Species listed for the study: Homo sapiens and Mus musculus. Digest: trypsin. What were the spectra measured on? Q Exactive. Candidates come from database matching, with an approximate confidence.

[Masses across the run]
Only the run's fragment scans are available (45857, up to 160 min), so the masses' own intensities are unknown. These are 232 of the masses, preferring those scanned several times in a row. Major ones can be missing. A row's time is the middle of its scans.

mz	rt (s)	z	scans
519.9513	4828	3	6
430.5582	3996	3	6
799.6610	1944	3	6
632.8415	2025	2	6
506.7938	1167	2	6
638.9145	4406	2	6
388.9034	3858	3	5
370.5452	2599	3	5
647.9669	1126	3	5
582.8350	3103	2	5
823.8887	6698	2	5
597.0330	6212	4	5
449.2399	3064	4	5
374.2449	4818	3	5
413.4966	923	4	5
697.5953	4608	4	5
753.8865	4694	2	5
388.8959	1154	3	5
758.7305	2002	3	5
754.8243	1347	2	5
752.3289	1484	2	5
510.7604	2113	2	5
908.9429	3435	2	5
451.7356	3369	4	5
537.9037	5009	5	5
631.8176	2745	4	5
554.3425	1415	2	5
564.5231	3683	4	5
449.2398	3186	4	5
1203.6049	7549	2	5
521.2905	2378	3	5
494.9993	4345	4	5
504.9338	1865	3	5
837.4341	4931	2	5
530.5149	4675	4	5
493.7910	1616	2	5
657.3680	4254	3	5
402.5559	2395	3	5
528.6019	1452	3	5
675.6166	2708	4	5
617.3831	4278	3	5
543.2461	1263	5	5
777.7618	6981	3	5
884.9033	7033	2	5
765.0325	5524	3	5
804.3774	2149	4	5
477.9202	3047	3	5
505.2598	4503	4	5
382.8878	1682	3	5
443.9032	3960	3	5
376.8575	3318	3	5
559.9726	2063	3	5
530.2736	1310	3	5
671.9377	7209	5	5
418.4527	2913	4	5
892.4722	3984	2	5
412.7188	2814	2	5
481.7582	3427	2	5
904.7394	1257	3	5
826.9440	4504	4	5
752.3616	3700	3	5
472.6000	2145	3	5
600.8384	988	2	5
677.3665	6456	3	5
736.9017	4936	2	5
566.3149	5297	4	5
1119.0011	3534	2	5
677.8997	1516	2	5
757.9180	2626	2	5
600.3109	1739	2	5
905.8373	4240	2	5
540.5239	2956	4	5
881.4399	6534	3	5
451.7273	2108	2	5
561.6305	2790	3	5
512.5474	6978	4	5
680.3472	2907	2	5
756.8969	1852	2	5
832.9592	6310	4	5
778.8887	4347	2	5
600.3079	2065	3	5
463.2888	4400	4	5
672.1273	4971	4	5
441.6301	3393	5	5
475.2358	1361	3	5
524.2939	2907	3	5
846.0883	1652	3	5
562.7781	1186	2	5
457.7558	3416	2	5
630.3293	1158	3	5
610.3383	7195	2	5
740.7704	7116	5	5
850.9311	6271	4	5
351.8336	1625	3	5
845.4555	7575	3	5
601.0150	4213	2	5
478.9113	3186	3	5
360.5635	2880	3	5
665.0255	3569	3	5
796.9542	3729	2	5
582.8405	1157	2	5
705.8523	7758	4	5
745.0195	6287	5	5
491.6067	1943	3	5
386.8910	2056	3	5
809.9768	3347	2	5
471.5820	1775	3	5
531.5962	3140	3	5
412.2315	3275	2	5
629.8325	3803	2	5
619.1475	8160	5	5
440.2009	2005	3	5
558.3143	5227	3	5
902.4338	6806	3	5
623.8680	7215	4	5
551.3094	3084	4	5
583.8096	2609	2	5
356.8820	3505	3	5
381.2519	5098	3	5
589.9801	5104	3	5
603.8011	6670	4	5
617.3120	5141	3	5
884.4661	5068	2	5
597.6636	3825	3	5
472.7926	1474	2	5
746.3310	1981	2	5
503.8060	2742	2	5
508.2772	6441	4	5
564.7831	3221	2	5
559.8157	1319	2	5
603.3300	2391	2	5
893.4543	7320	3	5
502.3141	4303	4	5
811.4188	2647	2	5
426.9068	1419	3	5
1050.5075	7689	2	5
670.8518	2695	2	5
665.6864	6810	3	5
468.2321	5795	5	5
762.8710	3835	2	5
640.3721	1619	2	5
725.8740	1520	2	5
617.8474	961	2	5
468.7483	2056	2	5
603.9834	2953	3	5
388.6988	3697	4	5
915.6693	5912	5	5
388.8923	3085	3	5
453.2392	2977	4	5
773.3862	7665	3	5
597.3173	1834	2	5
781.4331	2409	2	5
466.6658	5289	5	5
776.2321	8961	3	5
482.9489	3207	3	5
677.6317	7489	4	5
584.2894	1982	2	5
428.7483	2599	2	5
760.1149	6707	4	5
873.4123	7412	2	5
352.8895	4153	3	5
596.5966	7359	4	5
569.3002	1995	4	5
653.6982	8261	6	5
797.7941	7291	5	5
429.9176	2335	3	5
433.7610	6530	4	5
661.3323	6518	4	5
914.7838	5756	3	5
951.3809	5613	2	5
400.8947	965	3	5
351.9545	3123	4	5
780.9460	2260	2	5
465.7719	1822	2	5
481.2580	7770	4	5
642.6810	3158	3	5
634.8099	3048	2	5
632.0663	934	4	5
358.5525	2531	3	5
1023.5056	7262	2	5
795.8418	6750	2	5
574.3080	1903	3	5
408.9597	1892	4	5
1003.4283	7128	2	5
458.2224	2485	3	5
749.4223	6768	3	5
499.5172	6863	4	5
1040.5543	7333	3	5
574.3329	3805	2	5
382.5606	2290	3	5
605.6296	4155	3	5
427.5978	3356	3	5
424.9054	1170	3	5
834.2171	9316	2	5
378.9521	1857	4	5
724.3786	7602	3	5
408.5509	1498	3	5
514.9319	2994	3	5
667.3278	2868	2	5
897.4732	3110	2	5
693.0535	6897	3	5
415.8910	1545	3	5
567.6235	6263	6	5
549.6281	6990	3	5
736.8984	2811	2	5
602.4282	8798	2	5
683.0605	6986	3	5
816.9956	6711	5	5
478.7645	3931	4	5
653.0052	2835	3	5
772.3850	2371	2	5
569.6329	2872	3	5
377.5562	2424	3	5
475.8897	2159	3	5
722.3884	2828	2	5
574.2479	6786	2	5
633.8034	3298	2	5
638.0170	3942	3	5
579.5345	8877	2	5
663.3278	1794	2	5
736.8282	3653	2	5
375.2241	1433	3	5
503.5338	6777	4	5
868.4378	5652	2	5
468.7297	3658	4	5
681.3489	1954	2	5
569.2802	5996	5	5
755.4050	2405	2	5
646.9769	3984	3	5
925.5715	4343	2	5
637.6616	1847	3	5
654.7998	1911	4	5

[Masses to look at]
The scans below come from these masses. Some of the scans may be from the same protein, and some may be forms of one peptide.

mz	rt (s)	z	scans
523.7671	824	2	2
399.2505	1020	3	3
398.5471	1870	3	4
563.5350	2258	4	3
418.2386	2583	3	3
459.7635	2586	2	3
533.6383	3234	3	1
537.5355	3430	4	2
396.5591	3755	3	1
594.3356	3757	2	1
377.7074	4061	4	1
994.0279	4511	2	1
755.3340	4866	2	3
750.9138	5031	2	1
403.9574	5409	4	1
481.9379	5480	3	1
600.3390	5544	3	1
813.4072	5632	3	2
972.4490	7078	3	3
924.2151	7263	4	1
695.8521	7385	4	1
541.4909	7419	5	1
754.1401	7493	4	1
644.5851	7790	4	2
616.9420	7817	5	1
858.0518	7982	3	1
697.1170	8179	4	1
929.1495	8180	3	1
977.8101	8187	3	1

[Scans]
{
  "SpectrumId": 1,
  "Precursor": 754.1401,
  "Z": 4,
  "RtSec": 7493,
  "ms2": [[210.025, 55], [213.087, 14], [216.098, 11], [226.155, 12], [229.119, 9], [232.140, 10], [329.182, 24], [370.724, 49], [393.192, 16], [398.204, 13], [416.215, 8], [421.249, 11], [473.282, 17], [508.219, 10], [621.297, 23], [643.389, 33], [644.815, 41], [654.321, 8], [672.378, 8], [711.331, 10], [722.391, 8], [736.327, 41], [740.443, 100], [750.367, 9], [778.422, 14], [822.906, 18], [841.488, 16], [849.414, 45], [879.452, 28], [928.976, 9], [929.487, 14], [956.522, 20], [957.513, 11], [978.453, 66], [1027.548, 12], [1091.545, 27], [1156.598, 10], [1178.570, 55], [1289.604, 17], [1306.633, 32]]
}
Best hit: SDPDPKAPANKAFTGFIVEADTPGIQIGR at M+1 (prob. 90%)
Source protein: Medium-chain specific acyl-CoA dehydrogenase, mitochondrial (ACADM, P11310)
Fragment matches: y2 (232.140), y4 (473.282), y6 (643.389), y7 (740.443), y7²⁺ (370.724), y8 (841.488), y8²⁺ (421.249), y9 (956.522), y10 (1027.548), y11 (1156.598), b7 (711.331), b12³⁺ (398.204), b16²⁺ (822.906), b17²⁺ (879.452), b18²⁺ (928.976)

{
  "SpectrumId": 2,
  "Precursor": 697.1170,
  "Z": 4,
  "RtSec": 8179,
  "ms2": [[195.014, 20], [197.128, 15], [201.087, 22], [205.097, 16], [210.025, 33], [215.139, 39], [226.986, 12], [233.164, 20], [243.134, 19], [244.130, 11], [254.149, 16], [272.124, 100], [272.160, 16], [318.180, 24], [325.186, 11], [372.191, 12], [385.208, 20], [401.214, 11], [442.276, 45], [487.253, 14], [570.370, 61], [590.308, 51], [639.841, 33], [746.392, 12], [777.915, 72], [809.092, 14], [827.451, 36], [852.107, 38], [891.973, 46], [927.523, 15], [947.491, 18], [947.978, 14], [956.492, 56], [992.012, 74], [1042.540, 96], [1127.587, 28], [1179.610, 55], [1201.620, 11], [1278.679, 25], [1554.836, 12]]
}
Best hit: AAELFGLTAEEVYLVHDELDKPLGR (prob. 99%)
Source protein: Peptidyl-tRNA hydrolase (PTRH1, Q86Y79)
Fragment matches: y4 (442.276), y5 (570.370), y8 (927.523), y10 (1179.610), y10²⁺ (590.308), y11 (1278.679), y11²⁺ (639.841), y13 (1554.836), y13²⁺ (777.915), y14²⁺ (827.451), y15²⁺ (891.973), y16²⁺ (956.492), y17²⁺ (992.012), y20²⁺ (1127.587), b3 (272.124), b4 (385.208), b23³⁺ (852.107), y16-H2O²⁺ (947.491), y16-NH3²⁺ (947.978), a3 (244.130), internal LT-H2O (197.128), internal AE (201.087), internal FG (205.097), internal LT (215.139), internal EL (243.134), internal GLT-H2O (254.149), internal GLT (272.160), internal LFG (318.180)

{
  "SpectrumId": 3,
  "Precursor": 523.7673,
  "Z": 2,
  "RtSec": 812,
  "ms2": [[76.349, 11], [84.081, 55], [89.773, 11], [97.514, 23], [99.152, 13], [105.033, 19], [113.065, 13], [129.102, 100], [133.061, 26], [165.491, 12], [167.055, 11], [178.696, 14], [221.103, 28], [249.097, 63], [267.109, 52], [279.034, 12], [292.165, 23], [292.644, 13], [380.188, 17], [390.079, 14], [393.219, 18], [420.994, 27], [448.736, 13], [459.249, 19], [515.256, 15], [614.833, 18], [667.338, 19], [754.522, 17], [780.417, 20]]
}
Best hit: EHIDKYKN (prob. 98%)
Source protein: Medium-chain specific acyl-CoA dehydrogenase, mitochondrial (ACADM, P11310)
Fragment matches: y1 (133.061), y5 (667.338), y6 (780.417), y7²⁺ (459.249), b2 (267.109), b3 (380.188), b2-H2O (249.097), b7-H2O²⁺ (448.736), precursor-NH3²⁺ (515.256), immonium K-NH3 (84.081)

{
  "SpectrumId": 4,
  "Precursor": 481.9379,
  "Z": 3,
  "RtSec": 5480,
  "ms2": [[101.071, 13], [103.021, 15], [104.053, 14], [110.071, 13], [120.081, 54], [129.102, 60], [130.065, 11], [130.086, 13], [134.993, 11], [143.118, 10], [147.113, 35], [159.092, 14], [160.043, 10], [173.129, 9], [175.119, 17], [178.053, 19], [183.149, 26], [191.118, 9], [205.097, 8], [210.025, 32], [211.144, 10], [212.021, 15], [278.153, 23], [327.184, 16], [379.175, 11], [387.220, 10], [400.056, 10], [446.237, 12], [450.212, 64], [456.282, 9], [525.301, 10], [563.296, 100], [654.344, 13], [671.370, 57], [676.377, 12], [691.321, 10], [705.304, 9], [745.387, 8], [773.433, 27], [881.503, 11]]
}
Best hit: KVDLSQPLIATCR (prob. 99%)
Source protein: Thiosulfate sulfurtransferase (TST, Q16762)
Fragment matches: y1 (175.119), y3 (379.175), y4 (450.212), y5 (563.296), y6 (676.377), y7 (773.433), y7²⁺ (387.220), b4 (456.282), b6 (671.370), b8 (881.503), b2-NH3 (211.144), b5-H2O (525.301), b6-NH3 (654.344), b6-H2O²⁺ (327.184), immonium Q (101.071)

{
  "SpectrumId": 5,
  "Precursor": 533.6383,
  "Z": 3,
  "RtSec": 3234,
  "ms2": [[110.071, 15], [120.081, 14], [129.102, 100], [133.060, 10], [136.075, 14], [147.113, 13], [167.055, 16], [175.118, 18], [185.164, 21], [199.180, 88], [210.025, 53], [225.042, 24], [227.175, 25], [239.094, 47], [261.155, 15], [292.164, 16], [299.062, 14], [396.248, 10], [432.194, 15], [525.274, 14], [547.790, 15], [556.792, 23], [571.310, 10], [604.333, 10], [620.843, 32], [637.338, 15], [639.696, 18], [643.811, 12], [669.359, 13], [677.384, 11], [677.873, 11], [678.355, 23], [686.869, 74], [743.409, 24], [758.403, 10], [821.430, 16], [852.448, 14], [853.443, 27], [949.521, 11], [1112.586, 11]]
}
Best hit: LIVAREHIDKYKN (prob. 90%)
Source protein: Medium-chain specific acyl-CoA dehydrogenase, mitochondrial (ACADM, P11310)
Fragment matches: y1 (133.060), y2 (261.155), y10²⁺ (637.338), y11²⁺ (686.869), y12²⁺ (743.409), b2 (227.175), y11-NH3²⁺ (678.355), a2 (199.180), immonium H (110.071), immonium Y (136.075)

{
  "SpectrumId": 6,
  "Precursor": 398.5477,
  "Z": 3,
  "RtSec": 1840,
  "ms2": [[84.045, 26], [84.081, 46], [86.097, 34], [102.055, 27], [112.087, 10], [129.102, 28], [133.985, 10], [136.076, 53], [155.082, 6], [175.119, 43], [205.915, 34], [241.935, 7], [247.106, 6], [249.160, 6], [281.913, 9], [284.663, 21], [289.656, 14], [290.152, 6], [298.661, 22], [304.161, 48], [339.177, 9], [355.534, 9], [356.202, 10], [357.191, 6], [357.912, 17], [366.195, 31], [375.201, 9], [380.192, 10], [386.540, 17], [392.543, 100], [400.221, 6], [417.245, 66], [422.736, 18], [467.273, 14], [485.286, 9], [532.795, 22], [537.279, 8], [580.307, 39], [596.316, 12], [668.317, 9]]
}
Best hit: EARKEYLER (prob. 99%)
Source protein: Thiosulfate sulfurtransferase (TST, Q16762)
Fragment matches: y1 (175.119), y2 (304.161), y3 (417.245), y4 (580.307), y8²⁺ (532.795), y8³⁺ (355.534), b3 (357.191), b4 (485.286), y3-NH3 (400.221), b3-H2O (339.177), b4-H2O (467.273), b5-H2O (596.316), b5-H2O²⁺ (298.661), b6-H2O²⁺ (380.192), a1 (102.055), precursor-H2O³⁺ (392.543), immonium E-H2O (84.045), immonium K-NH3 (84.081), immonium L/I (86.097), immonium R-NH3 (112.087), immonium Y (136.076)

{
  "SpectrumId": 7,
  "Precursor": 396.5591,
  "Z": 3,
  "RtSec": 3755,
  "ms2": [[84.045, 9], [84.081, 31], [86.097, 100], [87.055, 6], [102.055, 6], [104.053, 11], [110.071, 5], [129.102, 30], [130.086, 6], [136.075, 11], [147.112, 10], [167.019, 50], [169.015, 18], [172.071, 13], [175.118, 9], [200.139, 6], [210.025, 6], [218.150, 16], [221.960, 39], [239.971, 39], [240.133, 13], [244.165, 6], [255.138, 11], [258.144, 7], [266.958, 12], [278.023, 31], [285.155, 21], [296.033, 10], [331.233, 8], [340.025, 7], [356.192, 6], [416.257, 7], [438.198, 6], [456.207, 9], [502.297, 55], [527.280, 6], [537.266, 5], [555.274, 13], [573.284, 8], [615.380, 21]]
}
Best hit: EKESVLGNLAK (prob. 99%)
Source protein: Alanine aminotransferase 2 (GPT2, Q8TD30)
Fragment matches: y1 (147.112), y2 (218.150), y3 (331.233), y5 (502.297), y6 (615.380), b2 (258.144), b5 (573.284), y1-H2O (129.102), y1-NH3 (130.086), y2-H2O (200.139), b2-H2O (240.133), b4-H2O (456.207), b5-H2O (555.274), a1 (102.055), internal LGN (285.155), internal GNLA (356.192), immonium E-H2O (84.045), immonium K-NH3 (84.081), immonium L/I (86.097), immonium N (87.055)

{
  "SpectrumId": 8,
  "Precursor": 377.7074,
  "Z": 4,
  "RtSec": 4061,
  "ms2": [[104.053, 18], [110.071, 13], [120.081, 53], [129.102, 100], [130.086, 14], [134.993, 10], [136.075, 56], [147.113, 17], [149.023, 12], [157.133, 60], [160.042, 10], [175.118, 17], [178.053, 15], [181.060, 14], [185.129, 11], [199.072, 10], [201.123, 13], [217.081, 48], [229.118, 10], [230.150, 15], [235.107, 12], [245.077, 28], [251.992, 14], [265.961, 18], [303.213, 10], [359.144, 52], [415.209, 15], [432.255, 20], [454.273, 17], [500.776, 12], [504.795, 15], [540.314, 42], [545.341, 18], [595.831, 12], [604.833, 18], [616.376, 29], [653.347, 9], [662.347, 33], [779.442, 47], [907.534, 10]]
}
Best hit: ALDEATKYALERK (prob. 99%)
Source protein: Medium-chain specific acyl-CoA dehydrogenase, mitochondrial (ACADM, P11310)
Fragment matches: y1 (147.113), y2 (303.213), y3 (432.255), y4 (545.341), y5 (616.376), y6 (779.442), y7 (907.534), y7²⁺ (454.273), y8²⁺ (504.795), y9²⁺ (540.314), y10²⁺ (604.833), y11²⁺ (662.347), b2 (185.129), y1-H2O (129.102), y1-NH3 (130.086), y10-H2O²⁺ (595.831), y11-H2O²⁺ (653.347), a2 (157.133), internal LD-CO (201.123), internal DE-CO (217.081), internal LD (229.118), internal TK (230.150), internal YA (235.107), internal DE (245.077), immonium Y (136.075)

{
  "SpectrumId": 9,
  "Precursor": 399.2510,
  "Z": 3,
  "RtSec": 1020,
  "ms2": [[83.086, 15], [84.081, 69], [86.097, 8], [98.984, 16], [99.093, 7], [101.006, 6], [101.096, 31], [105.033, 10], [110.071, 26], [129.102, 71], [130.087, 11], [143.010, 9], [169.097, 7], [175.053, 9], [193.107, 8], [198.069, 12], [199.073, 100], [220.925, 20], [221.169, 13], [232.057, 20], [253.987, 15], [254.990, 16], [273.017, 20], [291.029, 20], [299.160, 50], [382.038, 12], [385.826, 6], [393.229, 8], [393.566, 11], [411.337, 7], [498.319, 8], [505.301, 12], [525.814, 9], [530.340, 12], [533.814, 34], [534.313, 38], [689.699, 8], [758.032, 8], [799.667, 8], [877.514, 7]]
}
Best hit: no confident match

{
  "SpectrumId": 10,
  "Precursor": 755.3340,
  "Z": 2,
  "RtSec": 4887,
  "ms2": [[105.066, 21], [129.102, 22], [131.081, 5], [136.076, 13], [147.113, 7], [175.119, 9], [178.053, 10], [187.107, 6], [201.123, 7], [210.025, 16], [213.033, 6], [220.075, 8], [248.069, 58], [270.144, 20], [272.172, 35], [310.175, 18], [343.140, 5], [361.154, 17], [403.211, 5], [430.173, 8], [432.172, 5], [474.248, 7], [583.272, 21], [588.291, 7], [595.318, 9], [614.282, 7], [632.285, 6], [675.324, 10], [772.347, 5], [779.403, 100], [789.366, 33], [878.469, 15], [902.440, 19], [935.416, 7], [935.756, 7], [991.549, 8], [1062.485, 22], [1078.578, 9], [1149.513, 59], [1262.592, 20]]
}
Best hit: SC[Carbamidomethyl]ISC[Carbamidomethyl]LNSNAMPR (prob. 99%)
Source protein: Peptidyl-tRNA hydrolase (PTRH1, Q86Y79)
Fragment matches: y1 (175.119), y2 (272.172), y3 (403.211), y4 (474.248), y5 (588.291), y6 (675.324), y7 (789.366), y9 (1062.485), y10 (1149.513), y11 (1262.592), b2 (248.069), b3 (361.154), y7-NH3 (772.347), b3-H2O (343.140), b4-H2O (430.173), a2 (220.075), internal IS (201.123)

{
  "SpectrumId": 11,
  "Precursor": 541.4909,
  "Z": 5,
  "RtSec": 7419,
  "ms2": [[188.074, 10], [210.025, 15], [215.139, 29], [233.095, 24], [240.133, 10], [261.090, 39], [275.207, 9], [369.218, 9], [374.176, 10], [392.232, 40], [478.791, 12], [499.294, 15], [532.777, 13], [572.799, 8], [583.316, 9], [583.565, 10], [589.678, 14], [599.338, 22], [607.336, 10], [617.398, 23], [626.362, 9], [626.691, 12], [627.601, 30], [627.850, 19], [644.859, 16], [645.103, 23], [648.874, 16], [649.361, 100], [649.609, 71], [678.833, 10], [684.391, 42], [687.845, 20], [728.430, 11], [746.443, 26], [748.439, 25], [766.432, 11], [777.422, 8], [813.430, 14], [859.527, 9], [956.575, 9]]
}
Best hit: MELPDYRQWKIEGTPLETIQKK (prob. 90%)
Source protein: NADH dehydrogenase [ubiquinone] 1 beta subcomplex subunit 3 (NDUFB3, O43676)
Fragment matches: y2 (275.207), y5 (617.398), y6 (746.443), y7 (859.527), y8 (956.575), y8²⁺ (478.791), y19³⁺ (777.422), b2 (261.090), b3 (374.176), y6-H2O (728.430), a2 (233.095), internal RQWK (599.338)

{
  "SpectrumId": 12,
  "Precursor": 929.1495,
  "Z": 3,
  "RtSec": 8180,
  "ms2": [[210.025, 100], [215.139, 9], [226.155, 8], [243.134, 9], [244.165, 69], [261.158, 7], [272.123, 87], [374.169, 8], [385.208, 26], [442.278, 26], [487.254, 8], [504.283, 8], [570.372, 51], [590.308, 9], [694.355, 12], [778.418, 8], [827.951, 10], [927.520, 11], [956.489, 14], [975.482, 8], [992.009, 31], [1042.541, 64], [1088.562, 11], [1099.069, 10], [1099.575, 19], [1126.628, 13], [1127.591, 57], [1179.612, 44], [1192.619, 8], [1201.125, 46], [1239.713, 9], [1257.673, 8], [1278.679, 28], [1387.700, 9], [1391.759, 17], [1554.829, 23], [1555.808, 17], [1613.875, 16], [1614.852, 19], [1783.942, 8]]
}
The same neutral mass as scan 2, at another charge and at about the same time. The peaks in common include that scan's y8, y10, y10²⁺, y11, y13, y16²⁺, y17²⁺ and y20²⁺.
Best hit: AAELFGLTAEEVYLVHDELDKPLGR (prob. 99%)
Source protein: Peptidyl-tRNA hydrolase (PTRH1, Q86Y79)
Fragment matches: y4 (442.278), y5 (570.372), y8 (927.520), y9 (1042.541), y10 (1179.612), y10²⁺ (590.308), y11 (1278.679), y12 (1391.759), y13 (1554.829), y16²⁺ (956.489), y17²⁺ (992.009), y19²⁺ (1099.069), y20²⁺ (1127.591), y21²⁺ (1201.125), y22²⁺ (1257.673), b3 (272.123), b4 (385.208), y21-NH3²⁺ (1192.619), internal LT (215.139), internal KP (226.155), internal EL (243.134), internal LF (261.158), y19²⁺ isotope (1099.575)

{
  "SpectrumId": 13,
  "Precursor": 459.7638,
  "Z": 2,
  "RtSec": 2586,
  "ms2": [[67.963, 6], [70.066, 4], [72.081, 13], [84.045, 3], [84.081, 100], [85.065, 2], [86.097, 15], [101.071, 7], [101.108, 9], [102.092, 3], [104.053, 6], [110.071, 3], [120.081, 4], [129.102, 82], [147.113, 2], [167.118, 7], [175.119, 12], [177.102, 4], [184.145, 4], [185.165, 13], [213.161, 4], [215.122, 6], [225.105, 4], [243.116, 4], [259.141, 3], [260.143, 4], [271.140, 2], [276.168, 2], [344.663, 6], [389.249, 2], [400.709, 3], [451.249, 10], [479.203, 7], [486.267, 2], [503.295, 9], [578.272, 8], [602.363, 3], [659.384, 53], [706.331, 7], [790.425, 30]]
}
Best hit: KMGVNLTR (prob. 99%)
Source protein: Pyrroline-5-carboxylate reductase 2 (PYCR2, Q96C36)
Fragment matches: y1 (175.119), y2 (276.168), y3 (389.249), y4 (503.295), y5 (602.363), y6 (659.384), y7 (790.425), b2 (260.143), y2-NH3 (259.141), y4-NH3 (486.267), b2-NH3 (243.116), a1 (101.108), precursor-NH3²⁺ (451.249), internal GVN (271.140), immonium V (72.081), immonium K-NH3 (84.081), immonium L/I (86.097), immonium M (104.053)

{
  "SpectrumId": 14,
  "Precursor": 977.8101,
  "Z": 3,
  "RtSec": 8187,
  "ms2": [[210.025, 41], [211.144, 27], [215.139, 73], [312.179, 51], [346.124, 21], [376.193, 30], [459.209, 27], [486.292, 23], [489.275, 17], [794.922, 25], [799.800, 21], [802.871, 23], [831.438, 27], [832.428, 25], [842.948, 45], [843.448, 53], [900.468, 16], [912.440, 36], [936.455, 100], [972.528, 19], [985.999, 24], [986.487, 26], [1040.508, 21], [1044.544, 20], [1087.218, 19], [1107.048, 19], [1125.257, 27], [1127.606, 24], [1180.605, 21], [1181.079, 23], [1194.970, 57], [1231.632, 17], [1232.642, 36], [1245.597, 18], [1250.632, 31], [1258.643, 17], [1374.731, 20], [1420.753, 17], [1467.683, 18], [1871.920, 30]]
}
Best hit: LTEDLFNQVPGIHCNPLQGAMYAFPR (prob. 90%)
Source protein: Alanine aminotransferase 2 (GPT2, Q8TD30)
Fragment matches: y8 (912.440), y9 (1040.508), y11 (1250.632), y13 (1467.683), y14²⁺ (802.871), y17 (1871.920), y17²⁺ (936.455), y18²⁺ (985.999), y20²⁺ (1107.048), b2 (215.139), b4 (459.209), internal TED (346.124)

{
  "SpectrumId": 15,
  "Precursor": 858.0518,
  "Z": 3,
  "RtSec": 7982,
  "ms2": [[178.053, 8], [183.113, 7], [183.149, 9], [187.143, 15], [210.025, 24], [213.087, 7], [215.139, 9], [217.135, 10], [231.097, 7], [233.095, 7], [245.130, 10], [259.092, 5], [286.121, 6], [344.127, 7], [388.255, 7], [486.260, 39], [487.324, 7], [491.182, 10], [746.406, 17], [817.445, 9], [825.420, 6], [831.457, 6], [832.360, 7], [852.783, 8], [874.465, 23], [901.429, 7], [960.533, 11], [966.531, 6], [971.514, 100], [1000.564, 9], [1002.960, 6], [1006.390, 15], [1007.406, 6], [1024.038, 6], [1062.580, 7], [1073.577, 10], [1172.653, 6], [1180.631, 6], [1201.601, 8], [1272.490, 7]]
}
Best hit: MTEEPLMCAYCVTEPGAGSDVAGIK (prob. 99%)
Source protein: Medium-chain specific acyl-CoA dehydrogenase, mitochondrial (ACADM, P11310)
Fragment matches: y4 (388.255), y5 (487.324), y8 (746.406), y9 (817.445), y10 (874.465), y11 (971.514), y11²⁺ (486.260), y13 (1201.601), b2 (233.095), b4 (491.182), b7 (832.360), b9 (1006.390), b11 (1272.490), b3-H2O (344.127), internal TE-H2O (213.087), internal LM-CO (217.135), internal TE (231.097), internal LM (245.130), internal EE (259.092)

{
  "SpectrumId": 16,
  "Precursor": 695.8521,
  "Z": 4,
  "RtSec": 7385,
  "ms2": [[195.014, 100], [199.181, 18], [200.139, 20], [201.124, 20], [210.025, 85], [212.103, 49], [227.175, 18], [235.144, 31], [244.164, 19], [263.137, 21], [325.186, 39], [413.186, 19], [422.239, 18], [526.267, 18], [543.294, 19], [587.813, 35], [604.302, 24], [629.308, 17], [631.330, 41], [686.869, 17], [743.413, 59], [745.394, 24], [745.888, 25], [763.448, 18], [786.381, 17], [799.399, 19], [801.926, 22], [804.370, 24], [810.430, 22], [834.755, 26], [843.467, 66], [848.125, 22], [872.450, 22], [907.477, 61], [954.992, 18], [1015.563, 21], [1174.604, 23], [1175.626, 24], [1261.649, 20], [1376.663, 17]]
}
Best hit: QVMALC[Carbamidomethyl]TYPNLLDSPSFPEDAKKR (prob. 90%)
Source protein: Alanine aminotransferase 2 (GPT2, Q8TD30)
Fragment matches: y7 (843.467), y7²⁺ (422.239), y10 (1174.604), y10²⁺ (587.813), y11 (1261.649), y11²⁺ (631.330), y12 (1376.663), y13²⁺ (745.394), y14²⁺ (801.926), y16²⁺ (907.477), b5 (543.294), b7 (804.370), b4-NH3 (413.186), b5-NH3 (526.267), a2 (200.139), internal PNL (325.186)

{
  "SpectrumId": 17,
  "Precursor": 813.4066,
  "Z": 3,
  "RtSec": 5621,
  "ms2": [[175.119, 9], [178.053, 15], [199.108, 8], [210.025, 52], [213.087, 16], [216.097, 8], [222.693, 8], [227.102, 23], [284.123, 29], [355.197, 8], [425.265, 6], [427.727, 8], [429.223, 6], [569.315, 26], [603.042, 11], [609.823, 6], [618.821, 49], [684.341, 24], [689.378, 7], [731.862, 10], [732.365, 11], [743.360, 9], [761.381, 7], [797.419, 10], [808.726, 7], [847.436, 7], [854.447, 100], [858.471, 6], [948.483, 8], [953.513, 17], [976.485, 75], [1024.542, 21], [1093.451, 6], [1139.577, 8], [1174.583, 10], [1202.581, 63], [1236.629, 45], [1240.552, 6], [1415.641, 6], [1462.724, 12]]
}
Best hit: SQGRFLGTEPEPDAVGLDSGHIR (prob. 99%)
Source protein: Thiosulfate sulfurtransferase (TST, Q16762)
Fragment matches: y1 (175.119), y3 (425.265), y5 (569.315), y6 (684.341), y7 (797.419), y8 (854.447), y8²⁺ (427.727), y9 (953.513), y10 (1024.542), y11 (1139.577), y12 (1236.629), y12²⁺ (618.821), y14 (1462.724), y14²⁺ (731.862), b2 (216.097), b4 (429.223), b6 (689.378), b8 (847.436), b9 (976.485), b11 (1202.581), b14²⁺ (743.360), y12-H2O²⁺ (609.823), a9 (948.483), a11 (1174.583), internal EP-CO (199.108), internal PD (213.087), internal EP (227.102), internal PDA (284.123), y14²⁺ isotope (732.365)

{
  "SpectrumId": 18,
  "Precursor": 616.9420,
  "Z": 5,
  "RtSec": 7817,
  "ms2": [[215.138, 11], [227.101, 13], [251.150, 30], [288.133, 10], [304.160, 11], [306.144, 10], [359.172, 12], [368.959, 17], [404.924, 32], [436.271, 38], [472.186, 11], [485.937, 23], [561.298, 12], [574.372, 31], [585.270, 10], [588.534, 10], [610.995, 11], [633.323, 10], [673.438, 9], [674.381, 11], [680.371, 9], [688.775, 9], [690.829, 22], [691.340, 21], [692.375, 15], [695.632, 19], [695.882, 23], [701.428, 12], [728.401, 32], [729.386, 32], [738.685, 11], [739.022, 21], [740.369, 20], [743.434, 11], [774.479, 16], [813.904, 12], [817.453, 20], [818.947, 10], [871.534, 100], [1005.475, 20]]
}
Best hit: GFTAAGILSAHKIIASSPEMNLPTVSALRK (prob. 60%)
Source protein: Pyrroline-5-carboxylate reductase 2 (PYCR2, Q96C36), if the peptide is right
Fragment matches: y5 (574.372), y6 (673.438), y7 (774.479), y8 (871.534), y8²⁺ (436.271), y13²⁺ (728.401), y13³⁺ (485.937), b3 (306.144), b3-H2O (288.133), b4-H2O (359.172), internal PEMN (472.186), internal PEMNL (585.270)

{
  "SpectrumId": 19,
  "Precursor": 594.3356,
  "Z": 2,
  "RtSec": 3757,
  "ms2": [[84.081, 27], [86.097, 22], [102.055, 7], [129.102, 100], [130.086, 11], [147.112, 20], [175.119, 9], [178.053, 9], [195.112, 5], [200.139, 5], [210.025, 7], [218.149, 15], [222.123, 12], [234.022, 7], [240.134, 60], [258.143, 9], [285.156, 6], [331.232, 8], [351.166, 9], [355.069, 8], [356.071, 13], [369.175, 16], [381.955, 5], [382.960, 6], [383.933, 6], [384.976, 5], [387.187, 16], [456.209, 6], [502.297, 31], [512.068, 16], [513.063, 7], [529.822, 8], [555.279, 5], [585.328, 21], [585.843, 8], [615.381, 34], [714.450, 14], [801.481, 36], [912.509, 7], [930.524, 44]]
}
Same neutral mass as scan 7, at another charge and at about the same time. Shared peaks include scan 7's b2, y1, y2, y3, y5 and y6.
Best hit: EKESVLGNLAK (prob. 99%)
Source protein: Alanine aminotransferase 2 (GPT2, Q8TD30)
Fragment matches: y1 (147.112), y2 (218.149), y3 (331.232), y5 (502.297), y6 (615.381), y7 (714.450), y8 (801.481), y9 (930.524), b2 (258.143), b3 (387.187), y1-H2O (129.102), y1-NH3 (130.086), y2-H2O (200.139), y9-H2O (912.509), b2-H2O (240.134), b3-H2O (369.175), b4-H2O (456.209), b5-H2O (555.279), a1 (102.055), precursor-H2O²⁺ (585.328), internal LGN (285.156), immonium K-NH3 (84.081), immonium L/I (86.097)

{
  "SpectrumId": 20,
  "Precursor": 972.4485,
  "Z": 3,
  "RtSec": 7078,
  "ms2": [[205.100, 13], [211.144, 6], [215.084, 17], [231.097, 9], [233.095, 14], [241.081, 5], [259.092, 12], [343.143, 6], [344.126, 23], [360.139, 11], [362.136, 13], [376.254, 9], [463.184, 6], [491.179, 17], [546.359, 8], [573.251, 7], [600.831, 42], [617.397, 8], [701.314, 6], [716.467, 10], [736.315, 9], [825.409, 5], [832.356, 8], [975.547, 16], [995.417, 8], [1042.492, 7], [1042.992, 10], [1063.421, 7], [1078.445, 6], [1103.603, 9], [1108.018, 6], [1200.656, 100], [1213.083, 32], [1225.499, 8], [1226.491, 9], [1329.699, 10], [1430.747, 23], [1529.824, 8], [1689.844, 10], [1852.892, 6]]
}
Compared with scan 15, this peptide measures about 343.19 Da heavier. Recurring here: that scan's b2, b4 and b7.
Best hit: MTEEPLMC[Carbamidomethyl]AYC[Carbamidomethyl]VTEPGAGSDVAGIKTK (prob. 99%)
Source protein: Medium-chain specific acyl-CoA dehydrogenase, mitochondrial (ACADM, P11310)
Fragment matches: y3 (376.254), y5 (546.359), y6 (617.397), y7 (716.467), y10 (975.547), y12 (1103.603), y13 (1200.656), y13²⁺ (600.831), y14 (1329.699), y15 (1430.747), y16 (1529.824), y17 (1689.844), y18 (1852.892), y20²⁺ (1042.492), y21²⁺ (1108.018), y23²⁺ (1213.083), b2 (233.095), b3 (362.136), b4 (491.179), b6 (701.314), b7 (832.356), b9 (1063.421), b10 (1226.491), b2-H2O (215.084), b3-H2O (344.126), a2 (205.100), a4 (463.184), internal PL (211.144), internal TE (231.097), internal EE-H2O (241.081), internal EE (259.092), internal TEE (360.139), internal PLMC[Carbamidomethyl]A (573.251), internal PLMC[Carbamidomethyl]AY (736.315), y20²⁺ isotope (1042.992)

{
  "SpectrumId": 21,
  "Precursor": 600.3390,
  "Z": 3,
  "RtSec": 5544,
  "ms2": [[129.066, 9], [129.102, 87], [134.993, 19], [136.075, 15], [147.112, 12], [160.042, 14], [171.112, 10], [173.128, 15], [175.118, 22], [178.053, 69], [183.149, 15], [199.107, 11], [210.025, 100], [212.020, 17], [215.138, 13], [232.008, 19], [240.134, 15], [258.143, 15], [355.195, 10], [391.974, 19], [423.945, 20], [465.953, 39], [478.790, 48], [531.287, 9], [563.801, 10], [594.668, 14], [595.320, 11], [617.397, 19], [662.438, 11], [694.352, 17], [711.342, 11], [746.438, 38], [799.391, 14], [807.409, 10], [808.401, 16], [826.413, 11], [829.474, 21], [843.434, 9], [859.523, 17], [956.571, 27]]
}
Against scan 11, the neutral mass is about 904.42 Da lighter. Recurring here: that scan's y5, y6, y7, y8 and y8²⁺.
Best hit: QWKIEGTPLETIQKK (prob. 90%)
Source protein: NADH dehydrogenase [ubiquinone] 1 beta subcomplex subunit 3 (NDUFB3, O43676)
Fragment matches: y1 (147.112), y5 (617.397), y6 (746.438), y7 (859.523), y8 (956.571), y8²⁺ (478.790), b7 (843.434), y1-H2O (129.102), b7-NH3 (826.413), precursor-NH3³⁺ (594.668)

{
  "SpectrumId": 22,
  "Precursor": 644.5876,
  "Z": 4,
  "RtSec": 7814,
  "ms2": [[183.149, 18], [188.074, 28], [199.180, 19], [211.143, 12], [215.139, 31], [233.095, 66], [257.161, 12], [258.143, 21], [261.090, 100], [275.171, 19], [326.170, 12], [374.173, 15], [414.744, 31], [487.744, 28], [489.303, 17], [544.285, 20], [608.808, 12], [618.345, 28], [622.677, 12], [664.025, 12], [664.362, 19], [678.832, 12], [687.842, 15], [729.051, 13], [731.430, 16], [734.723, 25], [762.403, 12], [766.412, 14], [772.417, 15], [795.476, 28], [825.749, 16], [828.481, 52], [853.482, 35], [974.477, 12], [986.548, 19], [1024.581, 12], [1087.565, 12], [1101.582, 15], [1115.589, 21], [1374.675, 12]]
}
Against scan 11, this peptide measures about 128.10 Da lighter. Recurring here: that scan's b2 and b3. Shifted by that mass, divided by the ion's charge: that scan's y5 to 489.303 (y4 here), y6 to 618.345 (y5 here), y7 to 731.430 (y6 here), y8 to 828.481 (y7 here), y8²⁺ to 414.744 (y7²⁺ here).
Best hit: MELPDYRQWKIEGTPLETIQK (prob. 99%)
Source protein: NADH dehydrogenase [ubiquinone] 1 beta subcomplex subunit 3 (NDUFB3, O43676)
Fragment matches: y2 (275.171), y4 (489.303), y5 (618.345), y6 (731.430), y7 (828.481), y7²⁺ (414.744), y9 (986.548), y10 (1115.589), y16³⁺ (664.025), y18²⁺ (1101.582), y18³⁺ (734.723), y19³⁺ (772.417), b2 (261.090), b3 (374.173), y2-H2O (257.161), y2-NH3 (258.143), a2 (233.095), internal LP-CO (183.149), internal LP (211.143), internal TI (215.139), internal LPD (326.170), y16³⁺ isotope (664.362)

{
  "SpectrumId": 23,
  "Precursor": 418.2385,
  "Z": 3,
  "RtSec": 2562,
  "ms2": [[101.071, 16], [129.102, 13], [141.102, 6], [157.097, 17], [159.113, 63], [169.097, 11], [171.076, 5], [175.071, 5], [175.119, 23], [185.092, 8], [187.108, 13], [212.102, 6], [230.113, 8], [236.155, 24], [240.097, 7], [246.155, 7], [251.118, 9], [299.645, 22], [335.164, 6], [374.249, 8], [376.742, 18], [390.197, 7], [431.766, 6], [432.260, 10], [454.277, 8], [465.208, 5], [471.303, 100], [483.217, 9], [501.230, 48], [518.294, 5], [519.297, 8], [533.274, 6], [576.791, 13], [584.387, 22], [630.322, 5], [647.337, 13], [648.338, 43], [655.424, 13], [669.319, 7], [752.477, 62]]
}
Best hit: PSSTQPALPKAR (prob. 99%)
Source protein: NADH dehydrogenase [ubiquinone] iron-sulfur protein 7, mitochondrial (NDUFS7, O75251)
Fragment matches: y1 (175.119), y2 (246.155), y3 (374.249), y4 (471.303), y4²⁺ (236.155), y5 (584.387), y6 (655.424), y7 (752.477), y7²⁺ (376.742), b2 (185.092), b5 (501.230), b7 (669.319), y4-NH3 (454.277), y8-NH3²⁺ (432.260), b5-H2O (483.217), a2 (157.097), internal PA-CO (141.102), internal PA (169.097), internal SS (175.071), internal TQ-H2O (212.102), internal TQ (230.113), immonium Q (101.071)

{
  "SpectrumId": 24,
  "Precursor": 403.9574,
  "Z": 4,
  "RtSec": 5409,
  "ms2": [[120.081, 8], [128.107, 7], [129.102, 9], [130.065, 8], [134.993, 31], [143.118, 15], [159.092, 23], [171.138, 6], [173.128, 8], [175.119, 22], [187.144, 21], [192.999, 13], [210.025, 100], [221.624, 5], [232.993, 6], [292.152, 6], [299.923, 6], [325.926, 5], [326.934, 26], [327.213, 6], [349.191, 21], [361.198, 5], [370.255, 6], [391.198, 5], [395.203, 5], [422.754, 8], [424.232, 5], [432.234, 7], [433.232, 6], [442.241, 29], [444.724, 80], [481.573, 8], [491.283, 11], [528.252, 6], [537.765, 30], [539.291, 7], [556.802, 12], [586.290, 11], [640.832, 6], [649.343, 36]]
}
Best hit: GLRDPWGRNEAWR (prob. 99%)
Source protein: NADH dehydrogenase [ubiquinone] 1 beta subcomplex subunit 3 (NDUFB3, O43676)
Fragment matches: y1 (175.119), y2 (361.198), y3 (432.234), y7²⁺ (444.724), y8²⁺ (537.765), y9²⁺ (586.290), y9³⁺ (391.198), y11³⁺ (481.573), b3 (327.213), b4 (442.241), b4²⁺ (221.624), b5 (539.291), b4-H2O (424.232), a2 (143.118), immonium W (159.092)

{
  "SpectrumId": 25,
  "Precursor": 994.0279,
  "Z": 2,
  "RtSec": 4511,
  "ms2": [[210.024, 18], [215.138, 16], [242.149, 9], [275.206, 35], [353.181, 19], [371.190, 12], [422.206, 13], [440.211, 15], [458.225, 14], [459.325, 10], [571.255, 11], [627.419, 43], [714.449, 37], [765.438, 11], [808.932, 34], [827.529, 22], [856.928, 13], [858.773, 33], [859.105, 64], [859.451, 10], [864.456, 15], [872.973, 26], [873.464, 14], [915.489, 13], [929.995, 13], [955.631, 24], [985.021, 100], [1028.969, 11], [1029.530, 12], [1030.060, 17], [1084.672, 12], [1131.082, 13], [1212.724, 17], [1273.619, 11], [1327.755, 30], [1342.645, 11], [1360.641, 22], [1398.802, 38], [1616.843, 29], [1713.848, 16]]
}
Best hit: ELQSMADQEKISPAALKK (prob. 99%)
Source protein: Pyrroline-5-carboxylate reductase 2 (PYCR2, Q96C36)
Fragment matches: y2 (275.206), y4 (459.325), y6 (627.419), y7 (714.449), y8 (827.529), y9 (955.631), y10 (1084.672), y11 (1212.724), y12 (1327.755), y13 (1398.802), y15 (1616.843), y15²⁺ (808.932), y16²⁺ (872.973), b3 (371.190), b4 (458.225), b11 (1273.619), b12 (1360.641), b16²⁺ (856.928), y16-NH3²⁺ (864.456), b3-H2O (353.181), b4-H2O (440.211), b5-H2O (571.255), b12-H2O (1342.645), a2 (215.138), precursor-H2O²⁺ (985.021), internal LQ (242.149)

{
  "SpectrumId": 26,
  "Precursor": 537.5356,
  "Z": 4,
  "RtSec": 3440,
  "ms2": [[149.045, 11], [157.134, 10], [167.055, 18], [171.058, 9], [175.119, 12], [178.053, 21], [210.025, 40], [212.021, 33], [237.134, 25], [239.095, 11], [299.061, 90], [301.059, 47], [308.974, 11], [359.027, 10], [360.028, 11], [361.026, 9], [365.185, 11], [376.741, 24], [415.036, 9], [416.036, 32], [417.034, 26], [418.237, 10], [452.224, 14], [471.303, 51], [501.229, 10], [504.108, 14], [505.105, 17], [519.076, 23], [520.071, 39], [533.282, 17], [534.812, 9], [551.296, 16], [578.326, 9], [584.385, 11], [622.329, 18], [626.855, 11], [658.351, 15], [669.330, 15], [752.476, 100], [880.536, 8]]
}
Against scan 23, this peptide measures about 894.42 Da heavier. Recurring here: that scan's y1, y4, y5, y7 and y7²⁺.
Best hit: VHQSVATDGPSSTQPALPKAR (prob. 99%)
Source protein: NADH dehydrogenase [ubiquinone] iron-sulfur protein 7, mitochondrial (NDUFS7, O75251)
Fragment matches: y1 (175.119), y4 (471.303), y5 (584.385), y7 (752.476), y7²⁺ (376.741), y8 (880.536), y10²⁺ (534.812), y11²⁺ (578.326), y12²⁺ (626.855), y12³⁺ (418.237), b2 (237.134), b4 (452.224), b5 (551.296), b6 (622.329), precursor-NH3⁴⁺ (533.282), internal PSSTQ (501.229)

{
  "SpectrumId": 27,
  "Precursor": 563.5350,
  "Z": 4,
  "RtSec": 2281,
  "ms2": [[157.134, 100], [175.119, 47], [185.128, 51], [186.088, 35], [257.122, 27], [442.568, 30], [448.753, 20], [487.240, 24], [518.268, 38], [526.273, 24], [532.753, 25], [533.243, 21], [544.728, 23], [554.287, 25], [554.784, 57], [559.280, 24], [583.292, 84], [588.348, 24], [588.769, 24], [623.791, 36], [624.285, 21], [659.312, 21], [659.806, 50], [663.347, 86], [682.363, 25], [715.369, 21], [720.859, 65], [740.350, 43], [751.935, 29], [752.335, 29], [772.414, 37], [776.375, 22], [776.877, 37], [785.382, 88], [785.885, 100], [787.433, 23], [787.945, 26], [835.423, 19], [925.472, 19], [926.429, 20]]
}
Best hit: not identified

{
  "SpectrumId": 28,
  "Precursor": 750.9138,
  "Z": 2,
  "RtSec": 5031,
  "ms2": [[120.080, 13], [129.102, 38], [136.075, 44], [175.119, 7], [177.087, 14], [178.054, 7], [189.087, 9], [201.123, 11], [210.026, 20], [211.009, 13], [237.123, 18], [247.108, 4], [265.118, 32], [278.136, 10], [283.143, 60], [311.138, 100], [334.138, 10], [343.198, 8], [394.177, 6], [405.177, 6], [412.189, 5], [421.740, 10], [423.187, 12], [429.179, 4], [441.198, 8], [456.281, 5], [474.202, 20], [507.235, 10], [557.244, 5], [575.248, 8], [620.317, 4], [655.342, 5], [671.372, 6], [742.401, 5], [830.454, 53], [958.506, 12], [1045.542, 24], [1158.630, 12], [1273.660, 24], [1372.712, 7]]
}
Relative to scan 4, the neutral mass is about 57.02 Da heavier. Shared peaks include scan 4's b4, b6 and y1. Shifted by that mass: scan 4's y4 to 507.235, y5 to 620.317, y7 to 830.454.
Best hit: KVDLSQPLIATC[Carbamidomethyl]R (prob. 99%)
Source protein: Thiosulfate sulfurtransferase (TST, Q16762)
Fragment matches: y1 (175.119), y4 (507.235), y5 (620.317), y7 (830.454), y8 (958.506), y9 (1045.542), y10 (1158.630), y11 (1273.660), y12 (1372.712), b3 (343.198), b4 (456.281), b6 (671.372), b12-NH3²⁺ (655.342), precursor-NH3²⁺ (742.401)

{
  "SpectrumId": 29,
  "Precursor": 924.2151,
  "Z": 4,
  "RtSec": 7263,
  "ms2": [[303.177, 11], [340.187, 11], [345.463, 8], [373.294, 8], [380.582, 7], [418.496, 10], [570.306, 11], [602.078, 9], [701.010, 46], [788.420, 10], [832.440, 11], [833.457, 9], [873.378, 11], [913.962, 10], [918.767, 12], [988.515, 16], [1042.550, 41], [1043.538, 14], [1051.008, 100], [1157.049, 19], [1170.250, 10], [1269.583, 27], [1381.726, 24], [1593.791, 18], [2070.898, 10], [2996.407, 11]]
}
Best hit: VSTDLLREGAPIEPDPPVSHWKPEAVYYEDGAR (prob. 60%)
Source protein: Isoform 2 of Serine/threonine-protein phosphatase PGAM5, mitochondrial (Pgam5, Q8BX10-2, Mus musculus), if the peptide is right
Fragment matches: y3 (303.177), y7 (873.378), y11 (1269.583), y18²⁺ (1051.008), y18³⁺ (701.010), y20²⁺ (1157.049), b10 (1042.550), b11²⁺ (570.306), b13 (1381.726), internal PIE (340.187)

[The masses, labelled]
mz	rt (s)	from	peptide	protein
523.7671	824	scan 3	EHIDKYKN	ACADM
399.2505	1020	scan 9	unknown	-
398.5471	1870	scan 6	EARKEYLER	TST
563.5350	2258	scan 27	unknown	-
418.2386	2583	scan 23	PSSTQPALPKAR	NDUFS7
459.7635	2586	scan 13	KMGVNLTR	PYCR2
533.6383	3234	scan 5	LIVAREHIDKYKN	ACADM
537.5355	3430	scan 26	VHQSVATDGPSSTQPALPKAR	NDUFS7
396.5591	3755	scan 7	EKESVLGNLAK	GPT2
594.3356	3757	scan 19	EKESVLGNLAK	GPT2
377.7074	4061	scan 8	ALDEATKYALERK	ACADM
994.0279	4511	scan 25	ELQSMADQEKISPAALKK	PYCR2
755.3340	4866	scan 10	SC[Carbamidomethyl]ISC[Carbamidomethyl]LNSNAMPR	PTRH1
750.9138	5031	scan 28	KVDLSQPLIATC[Carbamidomethyl]R	TST
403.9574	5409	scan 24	GLRDPWGRNEAWR	NDUFB3
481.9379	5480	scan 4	KVDLSQPLIATCR	TST
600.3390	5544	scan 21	QWKIEGTPLETIQKK	NDUFB3
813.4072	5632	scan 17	SQGRFLGTEPEPDAVGLDSGHIR	TST
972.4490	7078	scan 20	MTEEPLMC[Carbamidomethyl]AYC[Carbamidomethyl]VTEPGAGSDVAGIKTK	ACADM
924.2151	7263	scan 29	VSTDLLREGAPIEPDPPVSHWKPEAVYYEDGAR (uncertain)	Pgam5, if the peptide is right
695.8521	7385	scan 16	QVMALC[Carbamidomethyl]TYPNLLDSPSFPEDAKKR	GPT2
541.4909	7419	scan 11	MELPDYRQWKIEGTPLETIQKK	NDUFB3
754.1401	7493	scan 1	SDPDPKAPANKAFTGFIVEADTPGIQIGR at M+1	ACADM
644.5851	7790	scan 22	MELPDYRQWKIEGTPLETIQK	NDUFB3
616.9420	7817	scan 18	GFTAAGILSAHKIIASSPEMNLPTVSALRK (uncertain)	PYCR2, if the peptide is right
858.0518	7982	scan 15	MTEEPLMCAYCVTEPGAGSDVAGIK	ACADM
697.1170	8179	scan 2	AAELFGLTAEEVYLVHDELDKPLGR	PTRH1
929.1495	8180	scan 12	AAELFGLTAEEVYLVHDELDKPLGR	PTRH1
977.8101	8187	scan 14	LTEDLFNQVPGIHCNPLQGAMYAFPR	GPT2

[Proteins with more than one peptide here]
- Scans 1, 3, 5, 8, 15 and 20: 6 peptides of Medium-chain specific acyl-CoA dehydrogenase, mitochondrial (ACADM, P11310). These scans cover residues 149-175, 207-235, 295-307 and 409-421 of its 421 residues.
- Scans 2, 10 and 12: 2 peptides of Peptidyl-tRNA hydrolase (PTRH1, Q86Y79). These scans cover residues 105-129 and 146-158 of its 214 residues.
- Scans 4, 6, 17 and 28: 3 peptides of Thiosulfate sulfurtransferase (TST, Q16762). These scans cover residues 43-51, 184-206 and 237-249 of its 297 residues.
- Scans 7, 14, 16 and 19: 3 peptides of Alanine aminotransferase 2 (GPT2, Q8TD30). These scans cover residues 111-134, 405-415 and 419-444 of its 523 residues.
- Scans 11, 21, 22 and 24: 4 peptides of NADH dehydrogenase [ubiquinone] 1 beta subcomplex subunit 3 (NDUFB3, O43676). These scans cover residues 14-35 and 40-52 of its 98 residues.
- Scans 13 and 25: 2 peptides of Pyrroline-5-carboxylate reductase 2 (PYCR2, Q96C36). These scans cover residues 47-54 and 267-284 of its 320 residues. Scan 18 may belong here too.
- Scans 23 and 26: 2 peptides of NADH dehydrogenase [ubiquinone] iron-sulfur protein 7, mitochondrial (NDUFS7, O75251). These scans cover residues 30-50 of its 213 residues.